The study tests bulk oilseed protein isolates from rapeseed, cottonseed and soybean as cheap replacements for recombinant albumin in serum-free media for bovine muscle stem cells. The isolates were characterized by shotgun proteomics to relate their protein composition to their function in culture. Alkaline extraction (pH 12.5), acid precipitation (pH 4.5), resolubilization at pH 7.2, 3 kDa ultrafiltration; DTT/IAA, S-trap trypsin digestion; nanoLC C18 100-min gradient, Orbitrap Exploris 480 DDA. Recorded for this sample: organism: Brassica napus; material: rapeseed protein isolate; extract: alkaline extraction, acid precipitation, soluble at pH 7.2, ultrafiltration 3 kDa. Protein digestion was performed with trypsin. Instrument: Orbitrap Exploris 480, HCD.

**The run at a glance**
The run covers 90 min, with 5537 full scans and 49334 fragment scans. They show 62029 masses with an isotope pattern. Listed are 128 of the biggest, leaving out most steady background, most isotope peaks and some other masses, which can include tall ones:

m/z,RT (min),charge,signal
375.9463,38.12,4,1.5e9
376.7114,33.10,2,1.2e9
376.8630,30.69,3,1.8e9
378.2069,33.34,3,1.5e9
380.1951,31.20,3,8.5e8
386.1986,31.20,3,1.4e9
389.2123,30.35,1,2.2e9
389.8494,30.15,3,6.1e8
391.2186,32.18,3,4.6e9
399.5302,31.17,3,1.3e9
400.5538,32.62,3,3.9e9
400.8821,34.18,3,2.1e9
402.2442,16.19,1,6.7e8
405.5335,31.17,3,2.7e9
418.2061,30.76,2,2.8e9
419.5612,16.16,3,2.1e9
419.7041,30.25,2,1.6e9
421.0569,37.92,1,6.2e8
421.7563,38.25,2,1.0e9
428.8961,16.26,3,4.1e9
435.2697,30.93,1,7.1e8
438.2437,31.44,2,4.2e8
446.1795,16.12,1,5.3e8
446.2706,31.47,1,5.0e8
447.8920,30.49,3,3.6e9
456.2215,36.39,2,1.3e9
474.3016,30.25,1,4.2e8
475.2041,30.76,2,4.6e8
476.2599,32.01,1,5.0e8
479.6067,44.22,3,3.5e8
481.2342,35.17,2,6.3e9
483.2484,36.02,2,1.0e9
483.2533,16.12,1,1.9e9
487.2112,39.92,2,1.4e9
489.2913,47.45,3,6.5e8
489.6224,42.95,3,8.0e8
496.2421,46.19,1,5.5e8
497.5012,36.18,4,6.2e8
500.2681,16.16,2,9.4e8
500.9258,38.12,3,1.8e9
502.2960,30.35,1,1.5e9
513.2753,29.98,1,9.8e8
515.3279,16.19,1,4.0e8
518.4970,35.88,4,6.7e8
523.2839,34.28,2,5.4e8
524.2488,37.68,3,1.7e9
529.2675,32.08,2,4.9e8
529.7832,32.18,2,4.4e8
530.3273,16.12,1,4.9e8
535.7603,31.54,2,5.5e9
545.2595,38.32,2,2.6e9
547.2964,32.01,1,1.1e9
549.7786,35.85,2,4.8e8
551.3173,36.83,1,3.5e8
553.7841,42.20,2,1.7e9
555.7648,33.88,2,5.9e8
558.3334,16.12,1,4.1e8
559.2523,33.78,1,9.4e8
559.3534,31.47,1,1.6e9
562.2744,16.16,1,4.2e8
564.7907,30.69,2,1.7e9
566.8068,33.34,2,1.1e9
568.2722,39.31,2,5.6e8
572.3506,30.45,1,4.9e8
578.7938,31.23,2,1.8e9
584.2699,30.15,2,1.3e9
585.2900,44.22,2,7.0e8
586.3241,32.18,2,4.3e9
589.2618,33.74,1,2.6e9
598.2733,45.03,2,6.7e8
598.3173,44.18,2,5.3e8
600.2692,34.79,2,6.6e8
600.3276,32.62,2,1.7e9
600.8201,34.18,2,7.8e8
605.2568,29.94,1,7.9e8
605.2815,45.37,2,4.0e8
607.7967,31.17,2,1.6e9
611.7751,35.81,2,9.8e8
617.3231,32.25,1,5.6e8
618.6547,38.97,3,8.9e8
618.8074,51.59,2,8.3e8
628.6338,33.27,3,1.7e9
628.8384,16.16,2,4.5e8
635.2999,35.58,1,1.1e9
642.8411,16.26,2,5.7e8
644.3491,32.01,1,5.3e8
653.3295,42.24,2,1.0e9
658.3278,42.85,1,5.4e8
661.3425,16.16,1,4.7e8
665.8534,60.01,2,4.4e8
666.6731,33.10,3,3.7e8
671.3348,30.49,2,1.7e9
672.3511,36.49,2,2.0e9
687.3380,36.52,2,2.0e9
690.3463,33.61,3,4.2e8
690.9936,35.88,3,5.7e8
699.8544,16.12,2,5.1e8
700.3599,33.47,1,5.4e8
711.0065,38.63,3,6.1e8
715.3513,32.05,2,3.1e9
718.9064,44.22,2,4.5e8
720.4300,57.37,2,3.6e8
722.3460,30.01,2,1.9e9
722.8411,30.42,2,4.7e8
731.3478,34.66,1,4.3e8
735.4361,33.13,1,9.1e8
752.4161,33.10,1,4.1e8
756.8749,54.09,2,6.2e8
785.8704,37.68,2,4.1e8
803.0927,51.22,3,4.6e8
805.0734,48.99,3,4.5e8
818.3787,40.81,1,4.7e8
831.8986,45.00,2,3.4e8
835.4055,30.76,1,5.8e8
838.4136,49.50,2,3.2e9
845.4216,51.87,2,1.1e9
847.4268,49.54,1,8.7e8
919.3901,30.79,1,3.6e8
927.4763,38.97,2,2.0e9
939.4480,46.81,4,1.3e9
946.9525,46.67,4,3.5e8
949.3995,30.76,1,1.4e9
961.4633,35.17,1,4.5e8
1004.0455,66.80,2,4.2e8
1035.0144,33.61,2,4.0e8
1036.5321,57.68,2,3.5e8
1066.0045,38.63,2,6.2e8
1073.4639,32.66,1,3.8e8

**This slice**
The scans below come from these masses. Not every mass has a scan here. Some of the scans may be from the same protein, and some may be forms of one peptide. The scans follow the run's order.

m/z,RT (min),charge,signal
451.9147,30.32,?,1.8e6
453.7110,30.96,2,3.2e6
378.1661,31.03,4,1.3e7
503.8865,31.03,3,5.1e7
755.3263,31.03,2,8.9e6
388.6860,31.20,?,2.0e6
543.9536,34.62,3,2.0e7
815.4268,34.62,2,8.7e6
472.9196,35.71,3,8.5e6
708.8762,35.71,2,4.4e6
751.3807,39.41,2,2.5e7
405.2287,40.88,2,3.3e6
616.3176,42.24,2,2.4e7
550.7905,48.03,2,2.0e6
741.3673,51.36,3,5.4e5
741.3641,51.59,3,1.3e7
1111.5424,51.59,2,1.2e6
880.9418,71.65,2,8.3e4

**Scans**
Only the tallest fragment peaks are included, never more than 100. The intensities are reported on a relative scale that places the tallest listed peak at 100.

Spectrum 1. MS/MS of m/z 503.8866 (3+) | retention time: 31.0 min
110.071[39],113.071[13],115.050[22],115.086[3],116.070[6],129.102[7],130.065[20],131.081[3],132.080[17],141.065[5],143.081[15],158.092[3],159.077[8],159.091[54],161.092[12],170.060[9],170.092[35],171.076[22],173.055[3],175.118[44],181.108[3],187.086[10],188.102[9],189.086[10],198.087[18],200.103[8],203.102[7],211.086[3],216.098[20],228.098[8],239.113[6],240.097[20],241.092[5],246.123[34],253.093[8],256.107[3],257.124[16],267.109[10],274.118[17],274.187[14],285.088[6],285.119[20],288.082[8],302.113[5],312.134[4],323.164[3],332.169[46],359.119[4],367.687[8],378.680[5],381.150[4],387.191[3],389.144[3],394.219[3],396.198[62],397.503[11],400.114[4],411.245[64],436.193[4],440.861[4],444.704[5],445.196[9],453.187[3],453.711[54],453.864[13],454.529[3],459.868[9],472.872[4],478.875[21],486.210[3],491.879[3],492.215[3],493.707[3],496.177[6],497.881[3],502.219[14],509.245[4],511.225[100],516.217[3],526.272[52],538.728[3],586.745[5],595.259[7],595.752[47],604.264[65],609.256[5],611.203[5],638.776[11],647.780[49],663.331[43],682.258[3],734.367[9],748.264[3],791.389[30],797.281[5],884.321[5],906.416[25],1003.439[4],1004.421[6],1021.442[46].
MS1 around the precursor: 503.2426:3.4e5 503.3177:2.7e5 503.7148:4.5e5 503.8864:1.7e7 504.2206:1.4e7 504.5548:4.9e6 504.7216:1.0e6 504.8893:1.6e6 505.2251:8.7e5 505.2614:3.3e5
Candidates:
1. GGTSWDDGAHDHVR (confidence 0.99)
From: Jacalin-type lectin domain-containing protein (HID58_002894, A0ABQ8ENJ6)
Fragment assignments: 110.071 -> imm H, 115.050 -> b2, 131.081 -> internal-GT-28, 141.065 -> internal-GT-18, 158.092 -> y1-17, 159.077 -> internal-GT, 159.091 -> imm W, 161.092 -> internal-TS-28, 171.076 -> internal-TS-18, 173.055 -> internal-DG, 175.118 -> y1, 188.102 -> a3, 189.086 -> internal-TS, 198.087 -> b3-18, 216.098 -> b3, 246.123 -> internal-SW-28, 253.093 -> internal-HD, 256.107 -> internal-SW-18, 274.118 -> internal-SW, 274.187 -> y2, 285.119 -> b4-18, 288.082 -> internal-DDG, 302.113 -> internal-WD, 323.164 -> y5-18^2, 332.169 -> y5^2, 359.119 -> internal-DDGA, 367.687 -> y6^2, 381.150 -> internal-DGAH, 387.191 -> y7-18^2, 389.144 -> internal-SWD, 394.219 -> y3-17, 396.198 -> y7^2, 411.245 -> y3, 444.704 -> y8-18^2, 445.196 -> y8-17^2, 453.711 -> y8^2, 497.881 -> precursor-18^3, 502.219 -> y9-18^2, 509.245 -> y4-17, 511.225 -> y9^2, 526.272 -> y4, 595.259 -> y10-18^2, 595.752 -> y10-17^2, 604.264 -> y10^2, 638.776 -> y11-18^2, 647.780 -> y11^2, 663.331 -> y5, 734.367 -> y6, 791.389 -> y7, 906.416 -> y8, 1003.439 -> y9-18, 1004.421 -> y9-17, 1021.442 -> y9

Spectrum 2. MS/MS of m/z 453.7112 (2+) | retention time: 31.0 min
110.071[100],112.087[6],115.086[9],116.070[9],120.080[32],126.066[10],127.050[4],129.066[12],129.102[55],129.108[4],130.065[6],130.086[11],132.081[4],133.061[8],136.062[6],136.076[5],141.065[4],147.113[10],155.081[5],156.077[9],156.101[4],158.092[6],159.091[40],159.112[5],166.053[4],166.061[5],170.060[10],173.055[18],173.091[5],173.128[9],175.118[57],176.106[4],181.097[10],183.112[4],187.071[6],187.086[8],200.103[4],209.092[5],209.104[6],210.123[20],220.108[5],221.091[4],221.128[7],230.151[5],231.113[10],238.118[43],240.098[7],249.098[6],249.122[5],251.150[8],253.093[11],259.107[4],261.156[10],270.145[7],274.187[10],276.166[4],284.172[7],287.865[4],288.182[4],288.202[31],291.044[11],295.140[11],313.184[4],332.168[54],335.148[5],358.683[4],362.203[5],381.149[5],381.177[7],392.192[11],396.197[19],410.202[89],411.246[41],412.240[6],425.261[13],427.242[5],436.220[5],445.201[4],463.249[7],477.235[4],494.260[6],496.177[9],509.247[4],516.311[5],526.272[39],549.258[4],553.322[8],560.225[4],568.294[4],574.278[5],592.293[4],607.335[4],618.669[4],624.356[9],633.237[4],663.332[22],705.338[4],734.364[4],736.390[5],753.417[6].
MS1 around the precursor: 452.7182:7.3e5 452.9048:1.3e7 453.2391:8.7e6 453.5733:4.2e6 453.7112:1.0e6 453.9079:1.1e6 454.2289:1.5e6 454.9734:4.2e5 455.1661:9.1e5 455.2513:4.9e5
Relative to scan 1, the neutral mass is about 603.23 Da lighter. The peaks in common include that scan's y1, y2, y3, y4, y5, y5^2, y6 and y7^2.
Candidates:
1. DGAHDHVR (confidence 0.99)
From: Jacalin-type lectin domain-containing protein (HID58_002894, A0ABQ8ENJ6)
Fragment assignments: 110.071 -> imm H, 112.087 -> imm R-17, 158.092 -> y1-17, 173.055 -> b2, 175.118 -> y1, 274.187 -> y2, 332.168 -> y5^2, 358.683 -> y6-18^2, 381.149 -> b4, 396.197 -> y7^2, 411.246 -> y3, 445.201 -> precursor-17^2, 496.177 -> b5, 509.247 -> y4-17, 526.272 -> y4, 633.237 -> b6, 663.332 -> y5, 734.364 -> y6

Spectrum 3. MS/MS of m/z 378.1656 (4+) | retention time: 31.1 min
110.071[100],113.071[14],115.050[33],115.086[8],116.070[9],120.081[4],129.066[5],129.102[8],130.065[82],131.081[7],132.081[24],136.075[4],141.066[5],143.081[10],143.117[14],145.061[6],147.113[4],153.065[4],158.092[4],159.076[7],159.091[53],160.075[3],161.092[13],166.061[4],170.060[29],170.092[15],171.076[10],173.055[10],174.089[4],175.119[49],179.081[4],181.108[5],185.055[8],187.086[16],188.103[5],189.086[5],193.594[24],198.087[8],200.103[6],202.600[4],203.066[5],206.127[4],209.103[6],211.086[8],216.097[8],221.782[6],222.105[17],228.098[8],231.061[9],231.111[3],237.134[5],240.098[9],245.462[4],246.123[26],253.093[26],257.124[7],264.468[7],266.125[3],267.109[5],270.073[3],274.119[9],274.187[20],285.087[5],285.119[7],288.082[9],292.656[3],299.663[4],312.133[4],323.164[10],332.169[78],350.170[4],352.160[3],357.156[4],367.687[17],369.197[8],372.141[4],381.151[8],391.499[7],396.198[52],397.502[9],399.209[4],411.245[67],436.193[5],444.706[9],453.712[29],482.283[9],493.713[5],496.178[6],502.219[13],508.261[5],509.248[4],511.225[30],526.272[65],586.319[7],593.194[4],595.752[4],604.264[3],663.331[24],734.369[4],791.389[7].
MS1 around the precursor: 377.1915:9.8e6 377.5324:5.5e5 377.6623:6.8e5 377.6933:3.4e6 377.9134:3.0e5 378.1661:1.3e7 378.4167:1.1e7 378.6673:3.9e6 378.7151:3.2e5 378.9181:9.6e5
Same neutral mass as scan 1, in a different charge state and at about the same time. Shared peaks include scan 1's y5^2, y6, y6^2, y7, y7^2, y8^2, y9^2 and y10^2.
Candidates:
1. GGTSWDDGAHDHVR (confidence 0.99)
From: Jacalin-type lectin domain-containing protein (HID58_002894, A0ABQ8ENJ6)
Fragment assignments: 110.071 -> imm H, 115.050 -> b2, 129.066 -> internal-GA, 131.081 -> internal-GT-28, 141.066 -> internal-GT-18, 145.061 -> internal-DG-28, 158.092 -> y1-17, 159.076 -> internal-GT, 159.091 -> imm W, 161.092 -> internal-TS-28, 171.076 -> internal-TS-18, 173.055 -> internal-DG, 175.119 -> y1, 181.108 -> internal-AH-28, 188.103 -> a3, 189.086 -> internal-TS, 198.087 -> b3-18, 203.066 -> internal-DD-28, 206.127 -> y3^2, 209.103 -> internal-AH, 216.097 -> b3, 221.782 -> y5^3, 231.061 -> internal-DD, 237.134 -> internal-HV, 245.462 -> y6^3, 246.123 -> internal-SW-28, 253.093 -> internal-HD, 264.468 -> y7^3, 266.125 -> internal-GAH, 274.119 -> internal-SW, 274.187 -> y2, 285.119 -> b4-18, 288.082 -> internal-DDG, 323.164 -> y5-18^2, 332.169 -> y5^2, 352.160 -> internal-DHV, 367.687 -> y6^2, 381.151 -> internal-DGAH, 396.198 -> y7^2, 411.245 -> y3, 444.706 -> y8-18^2, 453.712 -> y8^2, 502.219 -> y9-18^2, 508.261 -> y4-18, 509.248 -> y4-17, 511.225 -> y9^2, 526.272 -> y4, 595.752 -> y10-17^2, 604.264 -> y10^2, 663.331 -> y5, 734.369 -> y6, 791.389 -> y7

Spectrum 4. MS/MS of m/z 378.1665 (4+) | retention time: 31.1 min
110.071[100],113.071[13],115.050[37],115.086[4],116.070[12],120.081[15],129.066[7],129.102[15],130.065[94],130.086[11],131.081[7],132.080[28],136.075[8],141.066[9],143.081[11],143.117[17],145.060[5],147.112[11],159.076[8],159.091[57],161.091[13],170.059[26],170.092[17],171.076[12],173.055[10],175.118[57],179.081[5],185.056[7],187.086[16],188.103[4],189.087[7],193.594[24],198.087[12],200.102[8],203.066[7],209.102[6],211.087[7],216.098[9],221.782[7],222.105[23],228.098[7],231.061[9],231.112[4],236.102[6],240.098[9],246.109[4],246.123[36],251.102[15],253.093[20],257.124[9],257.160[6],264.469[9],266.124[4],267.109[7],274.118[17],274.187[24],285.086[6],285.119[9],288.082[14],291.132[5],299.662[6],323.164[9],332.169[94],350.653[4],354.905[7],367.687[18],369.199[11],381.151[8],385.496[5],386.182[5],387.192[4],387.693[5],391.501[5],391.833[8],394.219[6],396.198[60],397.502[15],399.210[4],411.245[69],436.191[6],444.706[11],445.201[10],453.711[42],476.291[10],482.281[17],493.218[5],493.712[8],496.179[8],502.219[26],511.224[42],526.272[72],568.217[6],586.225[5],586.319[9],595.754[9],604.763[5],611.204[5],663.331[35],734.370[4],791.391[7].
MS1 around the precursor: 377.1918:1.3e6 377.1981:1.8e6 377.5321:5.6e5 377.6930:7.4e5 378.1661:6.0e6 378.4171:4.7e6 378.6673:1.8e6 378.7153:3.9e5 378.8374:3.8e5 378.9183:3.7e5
The same neutral mass as scan 1, in a different charge state and at about the same time. Recurring here: scan 1's y5, y5^2, y6, y6^2, y7, y7^2, y8^2 and y9^2.
Candidates:
1. GGTSWDDGAHDHVR (confidence 0.99)
From: Jacalin-type lectin domain-containing protein (HID58_002894, A0ABQ8ENJ6)
Fragment assignments: 110.071 -> imm H, 115.050 -> b2, 129.066 -> internal-GA, 131.081 -> internal-GT-28, 141.066 -> internal-GT-18, 145.060 -> internal-DG-28, 159.076 -> internal-GT, 159.091 -> imm W, 161.091 -> internal-TS-28, 171.076 -> internal-TS-18, 173.055 -> internal-DG, 175.118 -> y1, 188.103 -> a3, 189.087 -> internal-TS, 198.087 -> b3-18, 203.066 -> internal-DD-28, 209.102 -> internal-AH, 216.098 -> b3, 221.782 -> y5^3, 228.098 -> internal-GTS-18, 231.061 -> internal-DD, 246.109 -> internal-GTS, 246.123 -> internal-SW-28, 253.093 -> internal-HD, 257.160 -> y2-17, 264.469 -> y7^3, 266.124 -> internal-GAH, 274.118 -> internal-SW, 274.187 -> y2, 285.119 -> b4-18, 288.082 -> internal-DDG, 323.164 -> y5-18^2, 332.169 -> y5^2, 367.687 -> y6^2, 381.151 -> internal-DGAH, 387.192 -> y7-18^2, 394.219 -> y3-17, 396.198 -> y7^2, 411.245 -> y3, 444.706 -> y8-18^2, 445.201 -> y8-17^2, 453.711 -> y8^2, 502.219 -> y9-18^2, 511.224 -> y9^2, 526.272 -> y4, 586.225 -> b6-18, 595.754 -> y10-17^2, 663.331 -> y5, 734.370 -> y6, 791.391 -> y7

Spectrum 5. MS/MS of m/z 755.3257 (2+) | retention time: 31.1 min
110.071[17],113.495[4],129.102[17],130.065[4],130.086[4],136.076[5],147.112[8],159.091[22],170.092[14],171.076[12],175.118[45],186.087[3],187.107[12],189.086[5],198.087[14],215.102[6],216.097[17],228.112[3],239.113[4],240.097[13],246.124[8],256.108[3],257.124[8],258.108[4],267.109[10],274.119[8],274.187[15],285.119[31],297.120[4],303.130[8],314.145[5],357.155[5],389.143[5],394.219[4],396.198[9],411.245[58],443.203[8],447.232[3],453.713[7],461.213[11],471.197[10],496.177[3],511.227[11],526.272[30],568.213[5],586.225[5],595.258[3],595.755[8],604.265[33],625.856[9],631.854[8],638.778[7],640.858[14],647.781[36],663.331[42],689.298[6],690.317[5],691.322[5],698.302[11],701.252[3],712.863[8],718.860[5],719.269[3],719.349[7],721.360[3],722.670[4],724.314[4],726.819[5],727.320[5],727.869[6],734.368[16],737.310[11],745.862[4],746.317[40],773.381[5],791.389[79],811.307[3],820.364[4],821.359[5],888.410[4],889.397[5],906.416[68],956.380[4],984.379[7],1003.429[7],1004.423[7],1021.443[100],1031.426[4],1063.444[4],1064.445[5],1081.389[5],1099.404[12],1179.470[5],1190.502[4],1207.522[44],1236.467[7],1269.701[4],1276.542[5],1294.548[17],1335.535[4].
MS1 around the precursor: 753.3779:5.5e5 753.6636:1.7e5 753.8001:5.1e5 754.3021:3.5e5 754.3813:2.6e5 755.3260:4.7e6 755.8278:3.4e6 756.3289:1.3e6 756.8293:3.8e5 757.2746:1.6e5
The same neutral mass as scan 4, at another charge and at about the same time. Recurring here: scan 4's y3, y4, y5, y6, y7, y7^2, y8^2 and y9^2.
Candidates:
1. GGTSWDDGAHDHVR (confidence 0.99)
From: Jacalin-type lectin domain-containing protein (HID58_002894, A0ABQ8ENJ6)
Fragment assignments: 110.071 -> imm H, 159.091 -> imm W, 171.076 -> internal-TS-18, 175.118 -> y1, 189.086 -> internal-TS, 198.087 -> b3-18, 216.097 -> b3, 246.124 -> internal-SW-28, 256.108 -> internal-SW-18, 274.119 -> internal-SW, 274.187 -> y2, 285.119 -> b4-18, 303.130 -> b4, 389.143 -> internal-SWD, 394.219 -> y3-17, 396.198 -> y7^2, 411.245 -> y3, 453.713 -> y8^2, 471.197 -> b5-18, 511.227 -> y9^2, 526.272 -> y4, 586.225 -> b6-18, 595.258 -> y10-18^2, 595.755 -> y10-17^2, 604.265 -> y10^2, 638.778 -> y11-18^2, 647.781 -> y11^2, 663.331 -> y5, 689.298 -> y12-18^2, 698.302 -> y12^2, 701.252 -> b7-18, 726.819 -> y13^2, 727.320 -> y13^2 iso1, 734.368 -> y6, 746.317 -> precursor-18^2, 773.381 -> y7-18, 791.389 -> y7, 888.410 -> y8-18, 889.397 -> y8-17, 906.416 -> y8, 956.380 -> a10, 984.379 -> b10, 1003.429 -> y9-18, 1004.423 -> y9-17, 1021.443 -> y9, 1081.389 -> b11-18, 1099.404 -> b11, 1190.502 -> y10-17, 1207.522 -> y10, 1236.467 -> b12, 1276.542 -> y11-18, 1294.548 -> y11, 1335.535 -> b13

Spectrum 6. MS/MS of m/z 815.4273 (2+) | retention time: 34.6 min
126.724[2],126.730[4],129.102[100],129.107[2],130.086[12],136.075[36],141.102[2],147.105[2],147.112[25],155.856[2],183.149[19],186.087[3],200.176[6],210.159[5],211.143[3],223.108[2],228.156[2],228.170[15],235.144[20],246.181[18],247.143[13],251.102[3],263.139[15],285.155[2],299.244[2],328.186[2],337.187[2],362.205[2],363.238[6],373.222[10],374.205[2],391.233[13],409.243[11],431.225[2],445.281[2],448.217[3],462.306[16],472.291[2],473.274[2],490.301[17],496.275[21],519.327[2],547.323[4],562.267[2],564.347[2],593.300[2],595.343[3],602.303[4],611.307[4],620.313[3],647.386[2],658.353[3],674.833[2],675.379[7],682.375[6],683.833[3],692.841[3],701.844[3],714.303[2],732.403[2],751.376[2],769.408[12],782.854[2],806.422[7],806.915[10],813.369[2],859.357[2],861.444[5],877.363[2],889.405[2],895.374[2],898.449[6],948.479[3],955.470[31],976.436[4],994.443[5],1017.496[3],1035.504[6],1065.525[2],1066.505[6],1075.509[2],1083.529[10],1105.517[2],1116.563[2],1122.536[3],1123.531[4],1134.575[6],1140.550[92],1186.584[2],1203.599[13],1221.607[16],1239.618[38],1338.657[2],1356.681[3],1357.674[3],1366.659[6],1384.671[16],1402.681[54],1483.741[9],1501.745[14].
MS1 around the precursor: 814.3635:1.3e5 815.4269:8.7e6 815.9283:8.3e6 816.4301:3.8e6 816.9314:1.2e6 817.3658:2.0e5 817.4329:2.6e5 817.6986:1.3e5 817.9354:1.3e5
Candidates:
1. KVYVGQGESSVSYVK (confidence 0.99)
From: Jacalin-type lectin domain-containing protein (HID58_002894, A0ABQ8ENJ6)
Fragment assignments: 129.102 -> y1-18, 130.086 -> y1-17, 136.075 -> imm Y, 147.112 -> y1, 186.087 -> internal-GQ, 200.176 -> a2, 210.159 -> b2-18, 211.143 -> b2-17, 223.108 -> internal-SY-28, 228.170 -> b2, 235.144 -> internal-VY-28, 246.181 -> y2, 251.102 -> internal-SY, 263.139 -> internal-VY, 285.155 -> internal-VGQ, 362.205 -> internal-VYV, 363.238 -> a3, 373.222 -> b3-18, 374.205 -> b3-17, 391.233 -> b3, 409.243 -> y3, 431.225 -> b8^2, 448.217 -> internal-YVGQ, 462.306 -> a4, 472.291 -> b4-18, 473.274 -> b4-17, 490.301 -> b4, 496.275 -> y4, 519.327 -> a5, 547.323 -> b5, 562.267 -> y11-17^2, 595.343 -> y5, 602.303 -> b12-18^2, 611.307 -> b12^2, 620.313 -> y12^2, 647.386 -> a6, 658.353 -> b6-17, 675.379 -> b6, 682.375 -> y6, 683.833 -> b13-18^2, 692.841 -> b13^2, 701.844 -> y13^2, 732.403 -> b7, 751.376 -> y14^2, 769.408 -> y7, 806.422 -> precursor-18^2, 806.915 -> precursor-17^2, 861.444 -> b8, 898.449 -> y8, 948.479 -> b9, 955.470 -> y9, 1017.496 -> b10-18, 1035.504 -> b10, 1065.525 -> y10-18, 1066.505 -> y10-17, 1083.529 -> y10, 1116.563 -> b11-18, 1122.536 -> y11-18, 1123.531 -> y11-17, 1134.575 -> b11, 1140.550 -> y11, 1203.599 -> b12-18, 1221.607 -> b12, 1239.618 -> y12, 1356.681 -> a13, 1357.674 -> a13 iso1, 1366.659 -> b13-18, 1384.671 -> b13, 1402.681 -> y13, 1483.741 -> b14, 1501.745 -> y14

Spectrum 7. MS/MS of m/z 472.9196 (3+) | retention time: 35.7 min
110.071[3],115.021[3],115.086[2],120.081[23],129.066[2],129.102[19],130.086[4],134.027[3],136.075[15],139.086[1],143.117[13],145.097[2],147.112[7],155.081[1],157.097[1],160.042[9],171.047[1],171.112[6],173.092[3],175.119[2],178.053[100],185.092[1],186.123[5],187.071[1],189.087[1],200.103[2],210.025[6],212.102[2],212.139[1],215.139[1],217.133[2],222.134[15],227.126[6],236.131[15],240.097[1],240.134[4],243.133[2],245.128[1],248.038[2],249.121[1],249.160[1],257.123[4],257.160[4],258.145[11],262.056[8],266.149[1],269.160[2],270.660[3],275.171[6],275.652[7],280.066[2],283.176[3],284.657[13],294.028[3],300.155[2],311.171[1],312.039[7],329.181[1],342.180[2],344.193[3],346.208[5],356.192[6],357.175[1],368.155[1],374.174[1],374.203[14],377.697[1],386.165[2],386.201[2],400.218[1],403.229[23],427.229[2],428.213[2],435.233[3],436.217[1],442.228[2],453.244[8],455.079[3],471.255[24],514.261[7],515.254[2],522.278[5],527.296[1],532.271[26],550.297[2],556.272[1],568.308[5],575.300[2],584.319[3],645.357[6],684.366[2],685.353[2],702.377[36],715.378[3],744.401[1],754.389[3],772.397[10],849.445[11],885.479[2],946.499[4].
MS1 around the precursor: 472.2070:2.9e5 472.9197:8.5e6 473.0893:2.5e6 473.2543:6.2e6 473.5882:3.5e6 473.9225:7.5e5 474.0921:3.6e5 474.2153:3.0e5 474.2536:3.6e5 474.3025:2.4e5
Candidates:
1. GKTSPPFGLEGAQK (confidence 0.99)
From: Jacalin-type lectin domain-containing protein (HID58_002894, A0ABQ8ENJ6)
Fragment assignments: 120.081 -> imm F, 129.066 -> internal-GA, 129.102 -> y1-18, 130.086 -> y1-17, 143.117 -> internal-GL-28, 147.112 -> y1, 157.097 -> internal-SP-28, 171.112 -> internal-GL, 185.092 -> internal-SP, 186.123 -> b2, 187.071 -> internal-EG, 189.087 -> internal-TS, 200.103 -> internal-AQ, 215.139 -> internal-LE-28, 217.133 -> internal-PF-28, 227.126 -> b5-18^2, 236.131 -> b5^2, 243.133 -> internal-LE, 245.128 -> internal-PF, 257.123 -> internal-GAQ, 257.160 -> y2-18, 258.145 -> y2-17, 269.160 -> b3-18, 275.171 -> y2, 275.652 -> b6-18^2, 284.657 -> b6^2, 300.155 -> internal-GLE, 329.181 -> y3-17, 342.180 -> internal-PPF, 346.208 -> y3, 356.192 -> b4-18, 357.175 -> b4-17, 374.203 -> b4, 377.697 -> b8-18^2, 386.165 -> internal-EGAQ, 386.201 -> y4-17, 403.229 -> y4, 453.244 -> b5-18, 471.255 -> b5, 514.261 -> y5-18, 522.278 -> y10^2, 532.271 -> y5, 550.297 -> b6-18, 568.308 -> b6, 645.357 -> y6, 684.366 -> y7-18, 685.353 -> y7-17, 702.377 -> y7, 715.378 -> b7, 744.401 -> a8, 754.389 -> b8-18, 772.397 -> b8, 849.445 -> y8, 885.479 -> b9, 946.499 -> y9

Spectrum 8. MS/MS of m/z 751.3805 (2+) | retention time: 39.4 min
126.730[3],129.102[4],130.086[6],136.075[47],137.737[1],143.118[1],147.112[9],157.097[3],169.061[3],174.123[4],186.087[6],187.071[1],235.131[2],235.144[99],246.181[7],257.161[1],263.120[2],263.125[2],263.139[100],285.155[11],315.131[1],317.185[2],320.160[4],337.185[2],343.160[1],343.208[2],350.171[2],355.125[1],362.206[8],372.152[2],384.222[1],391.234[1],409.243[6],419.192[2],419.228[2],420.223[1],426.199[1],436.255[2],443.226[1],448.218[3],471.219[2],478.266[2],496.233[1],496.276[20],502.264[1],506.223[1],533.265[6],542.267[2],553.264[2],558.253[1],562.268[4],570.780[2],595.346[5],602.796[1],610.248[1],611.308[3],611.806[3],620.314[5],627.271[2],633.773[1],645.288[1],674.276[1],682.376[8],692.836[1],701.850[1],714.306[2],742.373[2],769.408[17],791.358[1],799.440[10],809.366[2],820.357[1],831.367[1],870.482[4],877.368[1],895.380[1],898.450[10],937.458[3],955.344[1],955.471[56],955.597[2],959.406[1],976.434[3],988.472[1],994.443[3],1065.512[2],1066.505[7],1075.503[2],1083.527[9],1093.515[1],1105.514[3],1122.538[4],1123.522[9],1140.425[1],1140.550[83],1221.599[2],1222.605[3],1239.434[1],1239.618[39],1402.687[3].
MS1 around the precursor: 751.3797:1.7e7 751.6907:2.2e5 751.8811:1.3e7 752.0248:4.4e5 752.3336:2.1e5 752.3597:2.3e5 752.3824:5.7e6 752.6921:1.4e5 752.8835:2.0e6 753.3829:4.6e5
Compared with scan 6, this peptide measures about 128.09 Da lighter. Recurring here: that scan's y8, y9, y10, y11, y12, y12^2, y13 and y13^2. Shifted by that mass: scan 6's b3 to 263.139 (b2 here), b4 to 362.206 (b3 here), b5 to 419.228 (b4 here), b12 to 1093.515 (b11 here).
Candidates:
1. VYVGQGESSVSYVK (confidence 0.99)
From: Jacalin-type lectin domain-containing protein (HID58_002894, A0ABQ8ENJ6)
Fragment assignments: 129.102 -> y1-18, 130.086 -> y1-17, 136.075 -> imm Y, 147.112 -> y1, 157.097 -> internal-VG, 169.061 -> internal-GE-18, 186.087 -> internal-GQ, 187.071 -> internal-GE, 235.144 -> a2, 246.181 -> y2, 263.139 -> b2, 285.155 -> internal-VGQ, 315.131 -> internal-QGE, 320.160 -> internal-YVG, 350.171 -> internal-VSY, 362.206 -> b3, 372.152 -> internal-GQGE, 391.234 -> y3-18, 409.243 -> y3, 419.228 -> b4, 448.218 -> internal-YVGQ, 478.266 -> y4-18, 496.276 -> y4, 533.265 -> y10-18^2, 542.267 -> y10^2, 562.268 -> y11-17^2, 570.780 -> y11^2, 595.346 -> y5, 611.308 -> y12-18^2, 611.806 -> y12-17^2, 620.314 -> y12^2, 682.376 -> y6, 692.836 -> y13-18^2, 701.850 -> y13^2, 742.373 -> precursor-18^2, 769.408 -> y7, 898.450 -> y8, 937.458 -> y9-18, 955.471 -> y9, 988.472 -> b10-18, 1065.512 -> y10-18, 1066.505 -> y10-17, 1075.503 -> b11-18, 1083.527 -> y10, 1093.515 -> b11, 1122.538 -> y11-18, 1123.522 -> y11-17, 1140.550 -> y11, 1221.599 -> y12-18, 1239.618 -> y12, 1402.687 -> y13

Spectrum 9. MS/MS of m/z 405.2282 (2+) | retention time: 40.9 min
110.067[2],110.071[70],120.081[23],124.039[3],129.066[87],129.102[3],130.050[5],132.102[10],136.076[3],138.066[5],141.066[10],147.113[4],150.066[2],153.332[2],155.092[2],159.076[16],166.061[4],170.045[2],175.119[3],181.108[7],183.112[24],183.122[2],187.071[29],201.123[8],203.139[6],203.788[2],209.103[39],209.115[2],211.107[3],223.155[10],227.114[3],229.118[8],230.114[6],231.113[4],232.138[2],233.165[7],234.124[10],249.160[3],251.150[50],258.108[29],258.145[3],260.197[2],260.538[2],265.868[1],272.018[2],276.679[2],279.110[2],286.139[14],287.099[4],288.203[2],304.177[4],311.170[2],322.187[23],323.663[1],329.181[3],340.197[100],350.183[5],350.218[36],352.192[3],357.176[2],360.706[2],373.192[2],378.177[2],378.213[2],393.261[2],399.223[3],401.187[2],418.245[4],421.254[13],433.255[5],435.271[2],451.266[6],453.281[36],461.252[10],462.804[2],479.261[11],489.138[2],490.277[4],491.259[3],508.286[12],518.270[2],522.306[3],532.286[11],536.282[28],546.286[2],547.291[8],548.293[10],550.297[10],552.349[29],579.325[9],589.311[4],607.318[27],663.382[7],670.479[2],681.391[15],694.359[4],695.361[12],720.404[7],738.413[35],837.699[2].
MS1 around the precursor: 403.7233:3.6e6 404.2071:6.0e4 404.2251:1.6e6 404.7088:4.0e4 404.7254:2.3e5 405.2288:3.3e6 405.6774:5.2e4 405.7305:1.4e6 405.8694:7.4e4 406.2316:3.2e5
Candidates:
1. AGEVLHAL (confidence 0.99)
From: Jacalin-type lectin domain-containing protein (HID58_002894, A0ABQ8ENJ6)
Fragment assignments: 110.071 -> imm H, 129.066 -> b2, 132.102 -> y1, 159.076 -> internal-GE-28, 181.108 -> internal-HA-28, 187.071 -> internal-GE, 201.123 -> internal-EV-28, 203.139 -> y2, 209.103 -> internal-HA, 211.107 -> internal-EV-18, 223.155 -> internal-LH-28, 229.118 -> internal-EV, 230.114 -> a3, 251.150 -> internal-LH, 258.108 -> b3, 276.679 -> y5^2, 286.139 -> internal-GEV, 322.187 -> y3-18, 329.181 -> a4, 340.197 -> y3, 350.218 -> internal-VLH, 357.176 -> b4, 360.706 -> y7-18^2, 399.223 -> internal-GEVL, 421.254 -> internal-VLHA, 435.271 -> y4-18, 453.281 -> y4, 479.261 -> internal-EVLH, 552.349 -> y5, 579.325 -> a6, 589.311 -> b6-18, 607.318 -> b6, 663.382 -> y6-18, 681.391 -> y6, 720.404 -> y7-18, 738.413 -> y7

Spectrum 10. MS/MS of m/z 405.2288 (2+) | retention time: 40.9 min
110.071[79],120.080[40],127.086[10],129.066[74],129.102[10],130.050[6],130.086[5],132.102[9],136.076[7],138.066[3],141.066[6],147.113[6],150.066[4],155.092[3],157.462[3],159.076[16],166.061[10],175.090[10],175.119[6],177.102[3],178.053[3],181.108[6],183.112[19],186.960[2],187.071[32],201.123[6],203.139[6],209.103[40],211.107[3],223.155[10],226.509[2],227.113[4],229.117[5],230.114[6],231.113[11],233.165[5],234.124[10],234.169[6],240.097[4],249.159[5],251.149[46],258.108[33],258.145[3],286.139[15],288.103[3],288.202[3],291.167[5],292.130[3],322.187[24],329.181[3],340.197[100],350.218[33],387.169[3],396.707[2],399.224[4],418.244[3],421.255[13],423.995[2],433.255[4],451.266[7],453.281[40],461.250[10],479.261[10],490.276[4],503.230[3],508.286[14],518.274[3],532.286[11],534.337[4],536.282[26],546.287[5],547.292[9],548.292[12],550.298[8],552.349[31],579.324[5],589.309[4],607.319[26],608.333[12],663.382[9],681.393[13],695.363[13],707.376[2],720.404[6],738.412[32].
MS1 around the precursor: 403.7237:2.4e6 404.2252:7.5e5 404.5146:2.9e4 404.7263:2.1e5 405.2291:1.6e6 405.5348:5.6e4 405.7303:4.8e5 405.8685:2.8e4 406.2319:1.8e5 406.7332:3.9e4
The same precursor as scan 9 and at about the same time. Recurring here: scan 9's b6, y1, y2, y3, y4, y5, y6 and y7.
Candidates:
1. AGEVLHAL (confidence 0.99)
From: Jacalin-type lectin domain-containing protein (HID58_002894, A0ABQ8ENJ6)
Fragment assignments: 110.071 -> imm H, 129.066 -> b2, 132.102 -> y1, 159.076 -> internal-GE-28, 181.108 -> internal-HA-28, 187.071 -> internal-GE, 201.123 -> internal-EV-28, 203.139 -> y2, 209.103 -> internal-HA, 211.107 -> internal-EV-18, 223.155 -> internal-LH-28, 229.117 -> internal-EV, 230.114 -> a3, 240.097 -> b3-18, 251.149 -> internal-LH, 258.108 -> b3, 286.139 -> internal-GEV, 322.187 -> y3-18, 340.197 -> y3, 350.218 -> internal-VLH, 399.224 -> internal-GEVL, 421.255 -> internal-VLHA, 453.281 -> y4, 479.261 -> internal-EVLH, 552.349 -> y5, 579.324 -> a6, 589.309 -> b6-18, 607.319 -> b6, 663.382 -> y6-18, 681.393 -> y6, 720.404 -> y7-18, 738.412 -> y7

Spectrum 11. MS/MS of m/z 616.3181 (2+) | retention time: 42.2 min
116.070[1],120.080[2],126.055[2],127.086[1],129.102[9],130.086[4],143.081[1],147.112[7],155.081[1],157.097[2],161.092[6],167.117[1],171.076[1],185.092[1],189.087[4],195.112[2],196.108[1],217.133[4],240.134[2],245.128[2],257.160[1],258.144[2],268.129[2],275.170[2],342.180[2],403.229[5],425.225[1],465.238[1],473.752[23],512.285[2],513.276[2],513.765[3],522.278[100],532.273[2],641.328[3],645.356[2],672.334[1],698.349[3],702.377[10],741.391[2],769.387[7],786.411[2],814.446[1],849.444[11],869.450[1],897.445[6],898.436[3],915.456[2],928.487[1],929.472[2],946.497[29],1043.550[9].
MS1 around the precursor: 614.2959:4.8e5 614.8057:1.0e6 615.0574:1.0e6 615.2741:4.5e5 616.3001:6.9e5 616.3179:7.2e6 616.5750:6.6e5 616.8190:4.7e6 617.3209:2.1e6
Compared with scan 7, the neutral mass is about 185.12 Da lighter. The peaks in common include scan 7's y2, y4, y5, y6, y7, y8, y9 and y10^2. Shifted by that mass: scan 7's b4 to 189.087 (b2 here).
Candidates:
1. TSPPFGLEGAQK (confidence 0.99)
From: Jacalin-type lectin domain-containing protein (HID58_002894, A0ABQ8ENJ6)
Fragment assignments: 120.080 -> imm F, 129.102 -> y1-18, 130.086 -> y1-17, 147.112 -> y1, 157.097 -> internal-SP-28, 161.092 -> a2, 167.117 -> internal-PP-28, 171.076 -> b2-18, 185.092 -> internal-SP, 189.087 -> b2, 195.112 -> internal-PP, 217.133 -> internal-PF-28, 245.128 -> internal-PF, 257.160 -> y2-18, 258.144 -> a3, 268.129 -> b3-18, 275.170 -> y2, 342.180 -> internal-PPF, 403.229 -> y4, 425.225 -> y8^2, 465.238 -> y9-17^2, 473.752 -> y9^2, 512.285 -> internal-PPFGL, 513.276 -> y10-18^2, 513.765 -> y10-17^2, 522.278 -> y10^2, 532.273 -> y5, 641.328 -> internal-PPFGLE, 645.356 -> y6, 702.377 -> y7, 849.444 -> y8, 928.487 -> y9-18, 929.472 -> y9-17, 946.497 -> y9, 1043.550 -> y10

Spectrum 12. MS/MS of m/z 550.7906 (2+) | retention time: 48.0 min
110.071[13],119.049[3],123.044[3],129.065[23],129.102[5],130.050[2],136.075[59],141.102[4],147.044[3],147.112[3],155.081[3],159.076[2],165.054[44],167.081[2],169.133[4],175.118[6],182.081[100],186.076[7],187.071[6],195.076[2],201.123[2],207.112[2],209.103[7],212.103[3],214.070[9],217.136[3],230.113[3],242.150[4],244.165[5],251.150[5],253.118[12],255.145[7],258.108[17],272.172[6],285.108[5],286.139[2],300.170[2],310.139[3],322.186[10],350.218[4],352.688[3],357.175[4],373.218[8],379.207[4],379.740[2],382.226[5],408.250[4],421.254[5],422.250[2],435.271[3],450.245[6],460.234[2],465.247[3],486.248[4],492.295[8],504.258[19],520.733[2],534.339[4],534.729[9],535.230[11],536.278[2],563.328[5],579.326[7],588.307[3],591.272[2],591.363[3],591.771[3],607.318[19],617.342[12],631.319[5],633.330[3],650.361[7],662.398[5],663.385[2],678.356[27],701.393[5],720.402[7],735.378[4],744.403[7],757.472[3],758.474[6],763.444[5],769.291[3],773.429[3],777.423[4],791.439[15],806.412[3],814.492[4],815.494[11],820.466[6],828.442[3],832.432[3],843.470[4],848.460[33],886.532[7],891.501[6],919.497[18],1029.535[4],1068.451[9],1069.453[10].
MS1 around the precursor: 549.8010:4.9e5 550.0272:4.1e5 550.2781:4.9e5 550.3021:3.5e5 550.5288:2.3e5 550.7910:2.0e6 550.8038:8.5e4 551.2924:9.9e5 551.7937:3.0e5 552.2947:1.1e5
Compared with scan 10, the neutral mass is about 291.12 Da heavier. Shared peaks include scan 10's b2, b3 and b6. Shifted by that mass: scan 10's y3 to 631.319 (y6 here), y4 to 744.403 (y7 here), y5 to 843.470 (y8 here), y7 to 1029.535 (y10 here).
Candidates:
1. AGEVLHALGAY (confidence 0.99)
From: Jacalin-type lectin domain-containing protein (HID58_002894, A0ABQ8ENJ6)
Fragment assignments: 110.071 -> imm H, 129.065 -> b2, 136.075 -> imm Y, 159.076 -> internal-GE-28, 182.081 -> y1, 187.071 -> internal-GE, 209.103 -> internal-HA, 230.113 -> a3, 242.150 -> internal-ALG, 251.150 -> internal-LH, 253.118 -> y2, 258.108 -> b3, 286.139 -> internal-GEV, 310.139 -> y3, 322.186 -> internal-LHA, 350.218 -> internal-VLH, 357.175 -> b4, 379.207 -> internal-HALG, 421.254 -> internal-VLHA, 435.271 -> internal-LHAL, 579.326 -> a6, 607.318 -> b6, 631.319 -> y6, 650.361 -> a7, 678.356 -> b7, 744.403 -> y7, 763.444 -> a8, 773.429 -> b8-18, 791.439 -> b8, 820.466 -> a9, 843.470 -> y8, 848.460 -> b9, 891.501 -> a10, 919.497 -> b10, 1029.535 -> y10

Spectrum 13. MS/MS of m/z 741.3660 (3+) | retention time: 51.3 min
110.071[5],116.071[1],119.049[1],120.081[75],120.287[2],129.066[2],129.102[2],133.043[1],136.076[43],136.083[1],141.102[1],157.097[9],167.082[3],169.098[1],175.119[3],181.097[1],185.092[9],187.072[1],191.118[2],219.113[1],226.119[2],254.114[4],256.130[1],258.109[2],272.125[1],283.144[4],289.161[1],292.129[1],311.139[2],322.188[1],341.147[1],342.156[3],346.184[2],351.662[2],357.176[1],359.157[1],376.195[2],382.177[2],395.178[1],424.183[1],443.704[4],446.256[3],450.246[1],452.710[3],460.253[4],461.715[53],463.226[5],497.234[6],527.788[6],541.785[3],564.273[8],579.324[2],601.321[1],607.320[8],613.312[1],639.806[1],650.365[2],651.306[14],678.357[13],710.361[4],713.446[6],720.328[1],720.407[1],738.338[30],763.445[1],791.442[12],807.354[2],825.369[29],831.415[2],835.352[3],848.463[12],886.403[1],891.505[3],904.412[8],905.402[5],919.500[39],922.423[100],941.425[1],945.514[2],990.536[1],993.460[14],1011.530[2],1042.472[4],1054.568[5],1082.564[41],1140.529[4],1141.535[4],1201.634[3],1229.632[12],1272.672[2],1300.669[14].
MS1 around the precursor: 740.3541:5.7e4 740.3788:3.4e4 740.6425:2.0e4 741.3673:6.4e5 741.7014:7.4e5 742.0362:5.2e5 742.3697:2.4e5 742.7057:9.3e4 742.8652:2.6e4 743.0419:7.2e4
Against scan 12, this peptide measures about 1121.51 Da heavier. Recurring here: that scan's b2, b3, b4, b6, b7, b8, b9 and b10.
Candidates:
1. AGEVLHALGAYFAPSSSTSSGGR (confidence 0.99)
From: Jacalin-type lectin domain-containing protein (HID58_002894, A0ABQ8ENJ6)
Fragment assignments: 110.071 -> imm H, 120.081 -> imm F, 129.066 -> b2, 136.076 -> imm Y, 141.102 -> internal-AP-28, 157.097 -> internal-PS-28, 167.082 -> internal-PS-18, 169.098 -> internal-AP, 175.119 -> y1, 185.092 -> internal-PS, 187.072 -> internal-GE, 191.118 -> internal-FA-28, 219.113 -> internal-FA, 254.114 -> internal-PSS-18, 256.130 -> internal-APS, 258.109 -> b3, 272.125 -> internal-PSS, 283.144 -> internal-YF-28, 289.161 -> y3, 292.129 -> internal-GAY, 311.139 -> internal-YF, 322.188 -> internal-LHA, 357.176 -> b4, 359.157 -> internal-PSSS, 376.195 -> y4, 382.177 -> internal-AYF, 452.710 -> y10-18^2, 460.253 -> b10^2, 461.715 -> y10^2, 463.226 -> y5, 497.234 -> y11^2, 541.785 -> b11^2, 564.273 -> y6, 579.324 -> a6, 607.320 -> b6, 650.365 -> a7, 651.306 -> y7, 678.357 -> b7, 720.328 -> y8-18, 738.338 -> y8, 763.445 -> a8, 791.442 -> b8, 807.354 -> y9-18, 825.369 -> y9, 848.463 -> b9, 891.505 -> a10, 904.412 -> y10-18, 905.402 -> y10-17, 919.500 -> b10, 922.423 -> y10, 993.460 -> y11, 1054.568 -> a11, 1082.564 -> b11, 1140.529 -> y12, 1141.535 -> y12 iso1, 1201.634 -> a12, 1229.632 -> b12, 1272.672 -> a13, 1300.669 -> b13

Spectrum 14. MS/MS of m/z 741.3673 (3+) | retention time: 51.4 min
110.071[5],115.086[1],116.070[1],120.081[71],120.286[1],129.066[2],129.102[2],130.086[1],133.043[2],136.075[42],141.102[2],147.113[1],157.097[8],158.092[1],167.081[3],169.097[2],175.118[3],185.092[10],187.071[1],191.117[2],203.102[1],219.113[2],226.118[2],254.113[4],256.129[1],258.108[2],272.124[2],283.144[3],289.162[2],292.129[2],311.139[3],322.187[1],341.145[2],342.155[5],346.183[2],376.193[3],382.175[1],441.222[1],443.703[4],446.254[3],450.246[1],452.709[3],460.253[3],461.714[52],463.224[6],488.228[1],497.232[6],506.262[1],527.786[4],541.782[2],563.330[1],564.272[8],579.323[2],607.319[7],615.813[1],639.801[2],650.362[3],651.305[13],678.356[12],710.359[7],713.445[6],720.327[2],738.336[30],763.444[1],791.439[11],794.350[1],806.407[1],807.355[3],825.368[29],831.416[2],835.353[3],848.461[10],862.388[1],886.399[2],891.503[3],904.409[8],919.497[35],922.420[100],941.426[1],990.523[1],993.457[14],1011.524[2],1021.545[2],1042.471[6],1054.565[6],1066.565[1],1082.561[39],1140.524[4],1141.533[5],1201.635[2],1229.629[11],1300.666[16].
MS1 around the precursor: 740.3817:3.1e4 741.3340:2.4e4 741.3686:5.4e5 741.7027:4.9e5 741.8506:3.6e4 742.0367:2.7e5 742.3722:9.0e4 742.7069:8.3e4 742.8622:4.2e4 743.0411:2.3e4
Same precursor as scan 13 and at about the same time. Shared peaks include scan 13's y7, y8, y9, y10, y10^2, y11, y11^2 and y12.
Candidates:
1. AGEVLHALGAYFAPSSSTSSGGR (confidence 0.99)
From: Jacalin-type lectin domain-containing protein (HID58_002894, A0ABQ8ENJ6)
Fragment assignments: 110.071 -> imm H, 120.081 -> imm F, 129.066 -> b2, 136.075 -> imm Y, 141.102 -> internal-AP-28, 157.097 -> internal-PS-28, 158.092 -> y1-17, 167.081 -> internal-PS-18, 169.097 -> internal-AP, 175.118 -> y1, 185.092 -> internal-PS, 187.071 -> internal-GE, 191.117 -> internal-FA-28, 219.113 -> internal-FA, 254.113 -> internal-PSS-18, 256.129 -> internal-APS, 258.108 -> b3, 272.124 -> internal-PSS, 283.144 -> internal-YF-28, 289.162 -> y3, 292.129 -> internal-GAY, 311.139 -> internal-YF, 322.187 -> internal-LHA, 376.193 -> y4, 382.175 -> internal-AYF, 452.709 -> y10-18^2, 460.253 -> b10^2, 461.714 -> y10^2, 463.224 -> y5, 488.228 -> y11-18^2, 497.232 -> y11^2, 541.782 -> b11^2, 564.272 -> y6, 579.323 -> a6, 607.319 -> b6, 650.362 -> a7, 651.305 -> y7, 678.356 -> b7, 720.327 -> y8-18, 738.336 -> y8, 763.444 -> a8, 791.439 -> b8, 807.355 -> y9-18, 825.368 -> y9, 848.461 -> b9, 891.503 -> a10, 904.409 -> y10-18, 919.497 -> b10, 922.420 -> y10, 993.457 -> y11, 1054.565 -> a11, 1082.561 -> b11, 1140.524 -> y12, 1141.533 -> y12 iso1, 1201.635 -> a12, 1229.629 -> b12, 1300.666 -> b13

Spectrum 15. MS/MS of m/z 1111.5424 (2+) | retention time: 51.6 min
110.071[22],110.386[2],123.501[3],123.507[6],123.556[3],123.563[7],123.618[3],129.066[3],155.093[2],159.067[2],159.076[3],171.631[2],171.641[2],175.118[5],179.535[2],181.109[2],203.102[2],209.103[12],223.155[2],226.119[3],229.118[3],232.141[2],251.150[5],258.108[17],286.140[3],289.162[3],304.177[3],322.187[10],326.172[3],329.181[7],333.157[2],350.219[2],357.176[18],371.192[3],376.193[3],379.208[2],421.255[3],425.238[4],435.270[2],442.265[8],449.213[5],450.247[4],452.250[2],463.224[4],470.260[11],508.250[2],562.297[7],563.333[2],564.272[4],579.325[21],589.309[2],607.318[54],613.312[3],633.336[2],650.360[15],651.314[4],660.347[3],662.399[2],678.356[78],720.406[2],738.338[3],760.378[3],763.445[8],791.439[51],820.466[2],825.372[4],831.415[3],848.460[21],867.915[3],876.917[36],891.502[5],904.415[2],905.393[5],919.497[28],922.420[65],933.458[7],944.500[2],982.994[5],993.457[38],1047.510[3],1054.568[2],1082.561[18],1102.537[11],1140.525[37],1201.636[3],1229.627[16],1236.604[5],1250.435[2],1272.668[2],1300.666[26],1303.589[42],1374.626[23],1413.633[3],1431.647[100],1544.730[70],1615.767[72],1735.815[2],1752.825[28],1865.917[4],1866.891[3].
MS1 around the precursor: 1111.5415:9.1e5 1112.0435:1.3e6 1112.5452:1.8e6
The same neutral mass as scan 13, at another charge and at about the same time. The peaks in common include that scan's y4, y5, y6, y8, y9, y10, y11 and y12.
Candidates:
1. AGEVLHALGAYFAPSSSTSSGGR (confidence 0.99)
From: Jacalin-type lectin domain-containing protein (HID58_002894, A0ABQ8ENJ6)
Fragment assignments: 110.071 -> imm H, 129.066 -> b2, 175.118 -> y1, 181.109 -> internal-HA-28, 209.103 -> internal-HA, 223.155 -> internal-LH-28, 229.118 -> internal-EV, 232.141 -> y2, 251.150 -> internal-LH, 258.108 -> b3, 286.140 -> internal-GEV, 289.162 -> y3, 322.187 -> internal-LHA, 329.181 -> a4, 350.219 -> internal-VLH, 357.176 -> b4, 376.193 -> y4, 379.208 -> internal-HALG, 421.255 -> internal-VLHA, 435.270 -> internal-LHAL, 442.265 -> a5, 452.250 -> b5-18, 463.224 -> y5, 470.260 -> b5, 564.272 -> y6, 579.325 -> a6, 589.309 -> b6-18, 607.318 -> b6, 650.360 -> a7, 660.347 -> b7-18, 678.356 -> b7, 738.338 -> y8, 763.445 -> a8, 791.439 -> b8, 820.466 -> a9, 825.372 -> y9, 848.460 -> b9, 867.915 -> y18-18^2, 876.917 -> y18^2, 891.502 -> a10, 904.415 -> y10-18, 905.393 -> y10-17, 919.497 -> b10, 922.420 -> y10, 933.458 -> y19^2, 982.994 -> y20^2, 993.457 -> y11, 1047.510 -> y21^2, 1054.568 -> a11, 1082.561 -> b11, 1102.537 -> precursor-18^2, 1140.525 -> y12, 1201.636 -> a12, 1229.627 -> b12, 1272.668 -> a13, 1300.666 -> b13, 1303.589 -> y13, 1374.626 -> y14, 1413.633 -> y15-18, 1431.647 -> y15, 1544.730 -> y16, 1615.767 -> y17, 1752.825 -> y18, 1865.917 -> y19

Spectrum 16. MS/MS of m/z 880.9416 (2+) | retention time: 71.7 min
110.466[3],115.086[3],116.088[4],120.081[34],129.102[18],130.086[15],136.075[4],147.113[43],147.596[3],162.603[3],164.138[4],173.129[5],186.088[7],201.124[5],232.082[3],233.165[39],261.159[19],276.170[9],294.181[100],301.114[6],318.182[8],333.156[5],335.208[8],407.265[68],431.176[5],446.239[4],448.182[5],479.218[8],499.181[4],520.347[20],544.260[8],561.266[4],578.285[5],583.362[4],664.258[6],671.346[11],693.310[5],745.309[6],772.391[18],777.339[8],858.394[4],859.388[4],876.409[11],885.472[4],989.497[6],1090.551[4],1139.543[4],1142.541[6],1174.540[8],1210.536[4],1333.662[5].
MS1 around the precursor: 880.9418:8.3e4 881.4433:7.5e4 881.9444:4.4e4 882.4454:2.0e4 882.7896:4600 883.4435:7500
Candidates:
1. IFGQDTDVITC[+47.9847]LIFK (confidence 0.90)
From: Jacalin-type lectin domain-containing protein (HID58_002894, A0ABQ8ENJ6)
Fragment assignments: 120.081 -> imm F, 129.102 -> y1-18, 130.086 -> y1-17, 147.113 -> y1, 186.088 -> internal-GQ, 233.165 -> a2, 261.159 -> b2, 276.170 -> y2-18, 294.181 -> y2, 301.114 -> internal-GQD, 318.182 -> b3, 333.156 -> internal-FGQ, 407.265 -> y3, 431.176 -> internal-DTDV, 446.239 -> b4, 448.182 -> internal-FGQD, 479.218 -> internal-ITC[+47.9847]L, 520.347 -> y4, 561.266 -> b5, 671.346 -> y5, 772.391 -> y6, 777.339 -> b7, 858.394 -> b8-18, 859.388 -> b8-17, 876.409 -> b8, 885.472 -> y7, 989.497 -> b9

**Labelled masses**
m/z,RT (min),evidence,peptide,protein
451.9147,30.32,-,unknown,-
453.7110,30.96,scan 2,DGAHDHVR,Jacalin-type lectin domain-containing protein (A0ABQ8ENJ6)
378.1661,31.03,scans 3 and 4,GGTSWDDGAHDHVR,Jacalin-type lectin domain-containing protein (A0ABQ8ENJ6)
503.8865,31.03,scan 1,GGTSWDDGAHDHVR,Jacalin-type lectin domain-containing protein (A0ABQ8ENJ6)
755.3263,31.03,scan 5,GGTSWDDGAHDHVR,Jacalin-type lectin domain-containing protein (A0ABQ8ENJ6)
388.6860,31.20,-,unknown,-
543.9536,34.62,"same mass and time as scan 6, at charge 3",KVYVGQGESSVSYVK,Jacalin-type lectin domain-containing protein (A0ABQ8ENJ6)
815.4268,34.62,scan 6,KVYVGQGESSVSYVK,Jacalin-type lectin domain-containing protein (A0ABQ8ENJ6)
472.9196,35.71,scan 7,GKTSPPFGLEGAQK,Jacalin-type lectin domain-containing protein (A0ABQ8ENJ6)
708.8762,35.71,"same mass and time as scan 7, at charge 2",GKTSPPFGLEGAQK,Jacalin-type lectin domain-containing protein (A0ABQ8ENJ6)
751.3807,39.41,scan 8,VYVGQGESSVSYVK,Jacalin-type lectin domain-containing protein (A0ABQ8ENJ6)
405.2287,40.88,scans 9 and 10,AGEVLHAL,Jacalin-type lectin domain-containing protein (A0ABQ8ENJ6)
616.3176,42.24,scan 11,TSPPFGLEGAQK,Jacalin-type lectin domain-containing protein (A0ABQ8ENJ6)
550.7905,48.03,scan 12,AGEVLHALGAY,Jacalin-type lectin domain-containing protein (A0ABQ8ENJ6)
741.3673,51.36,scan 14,AGEVLHALGAYFAPSSSTSSGGR,Jacalin-type lectin domain-containing protein (A0ABQ8ENJ6)
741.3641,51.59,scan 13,AGEVLHALGAYFAPSSSTSSGGR,Jacalin-type lectin domain-containing protein (A0ABQ8ENJ6)
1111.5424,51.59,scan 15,AGEVLHALGAYFAPSSSTSSGGR,Jacalin-type lectin domain-containing protein (A0ABQ8ENJ6)
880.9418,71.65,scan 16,IFGQDTDVITC[+47.9847]LIFK,Jacalin-type lectin domain-containing protein (A0ABQ8ENJ6)

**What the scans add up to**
- Scans 1, 2, 3, 4, 5, 6, 7, 8, 9, 10, 11, 12, 13, 14, 15 and 16: 10 peptides of Jacalin-type lectin domain-containing protein (HID58_002894, A0ABQ8ENJ6). These scans cover residues 158-186, 229-243, 247-260 and 278-300 of its 460 residues.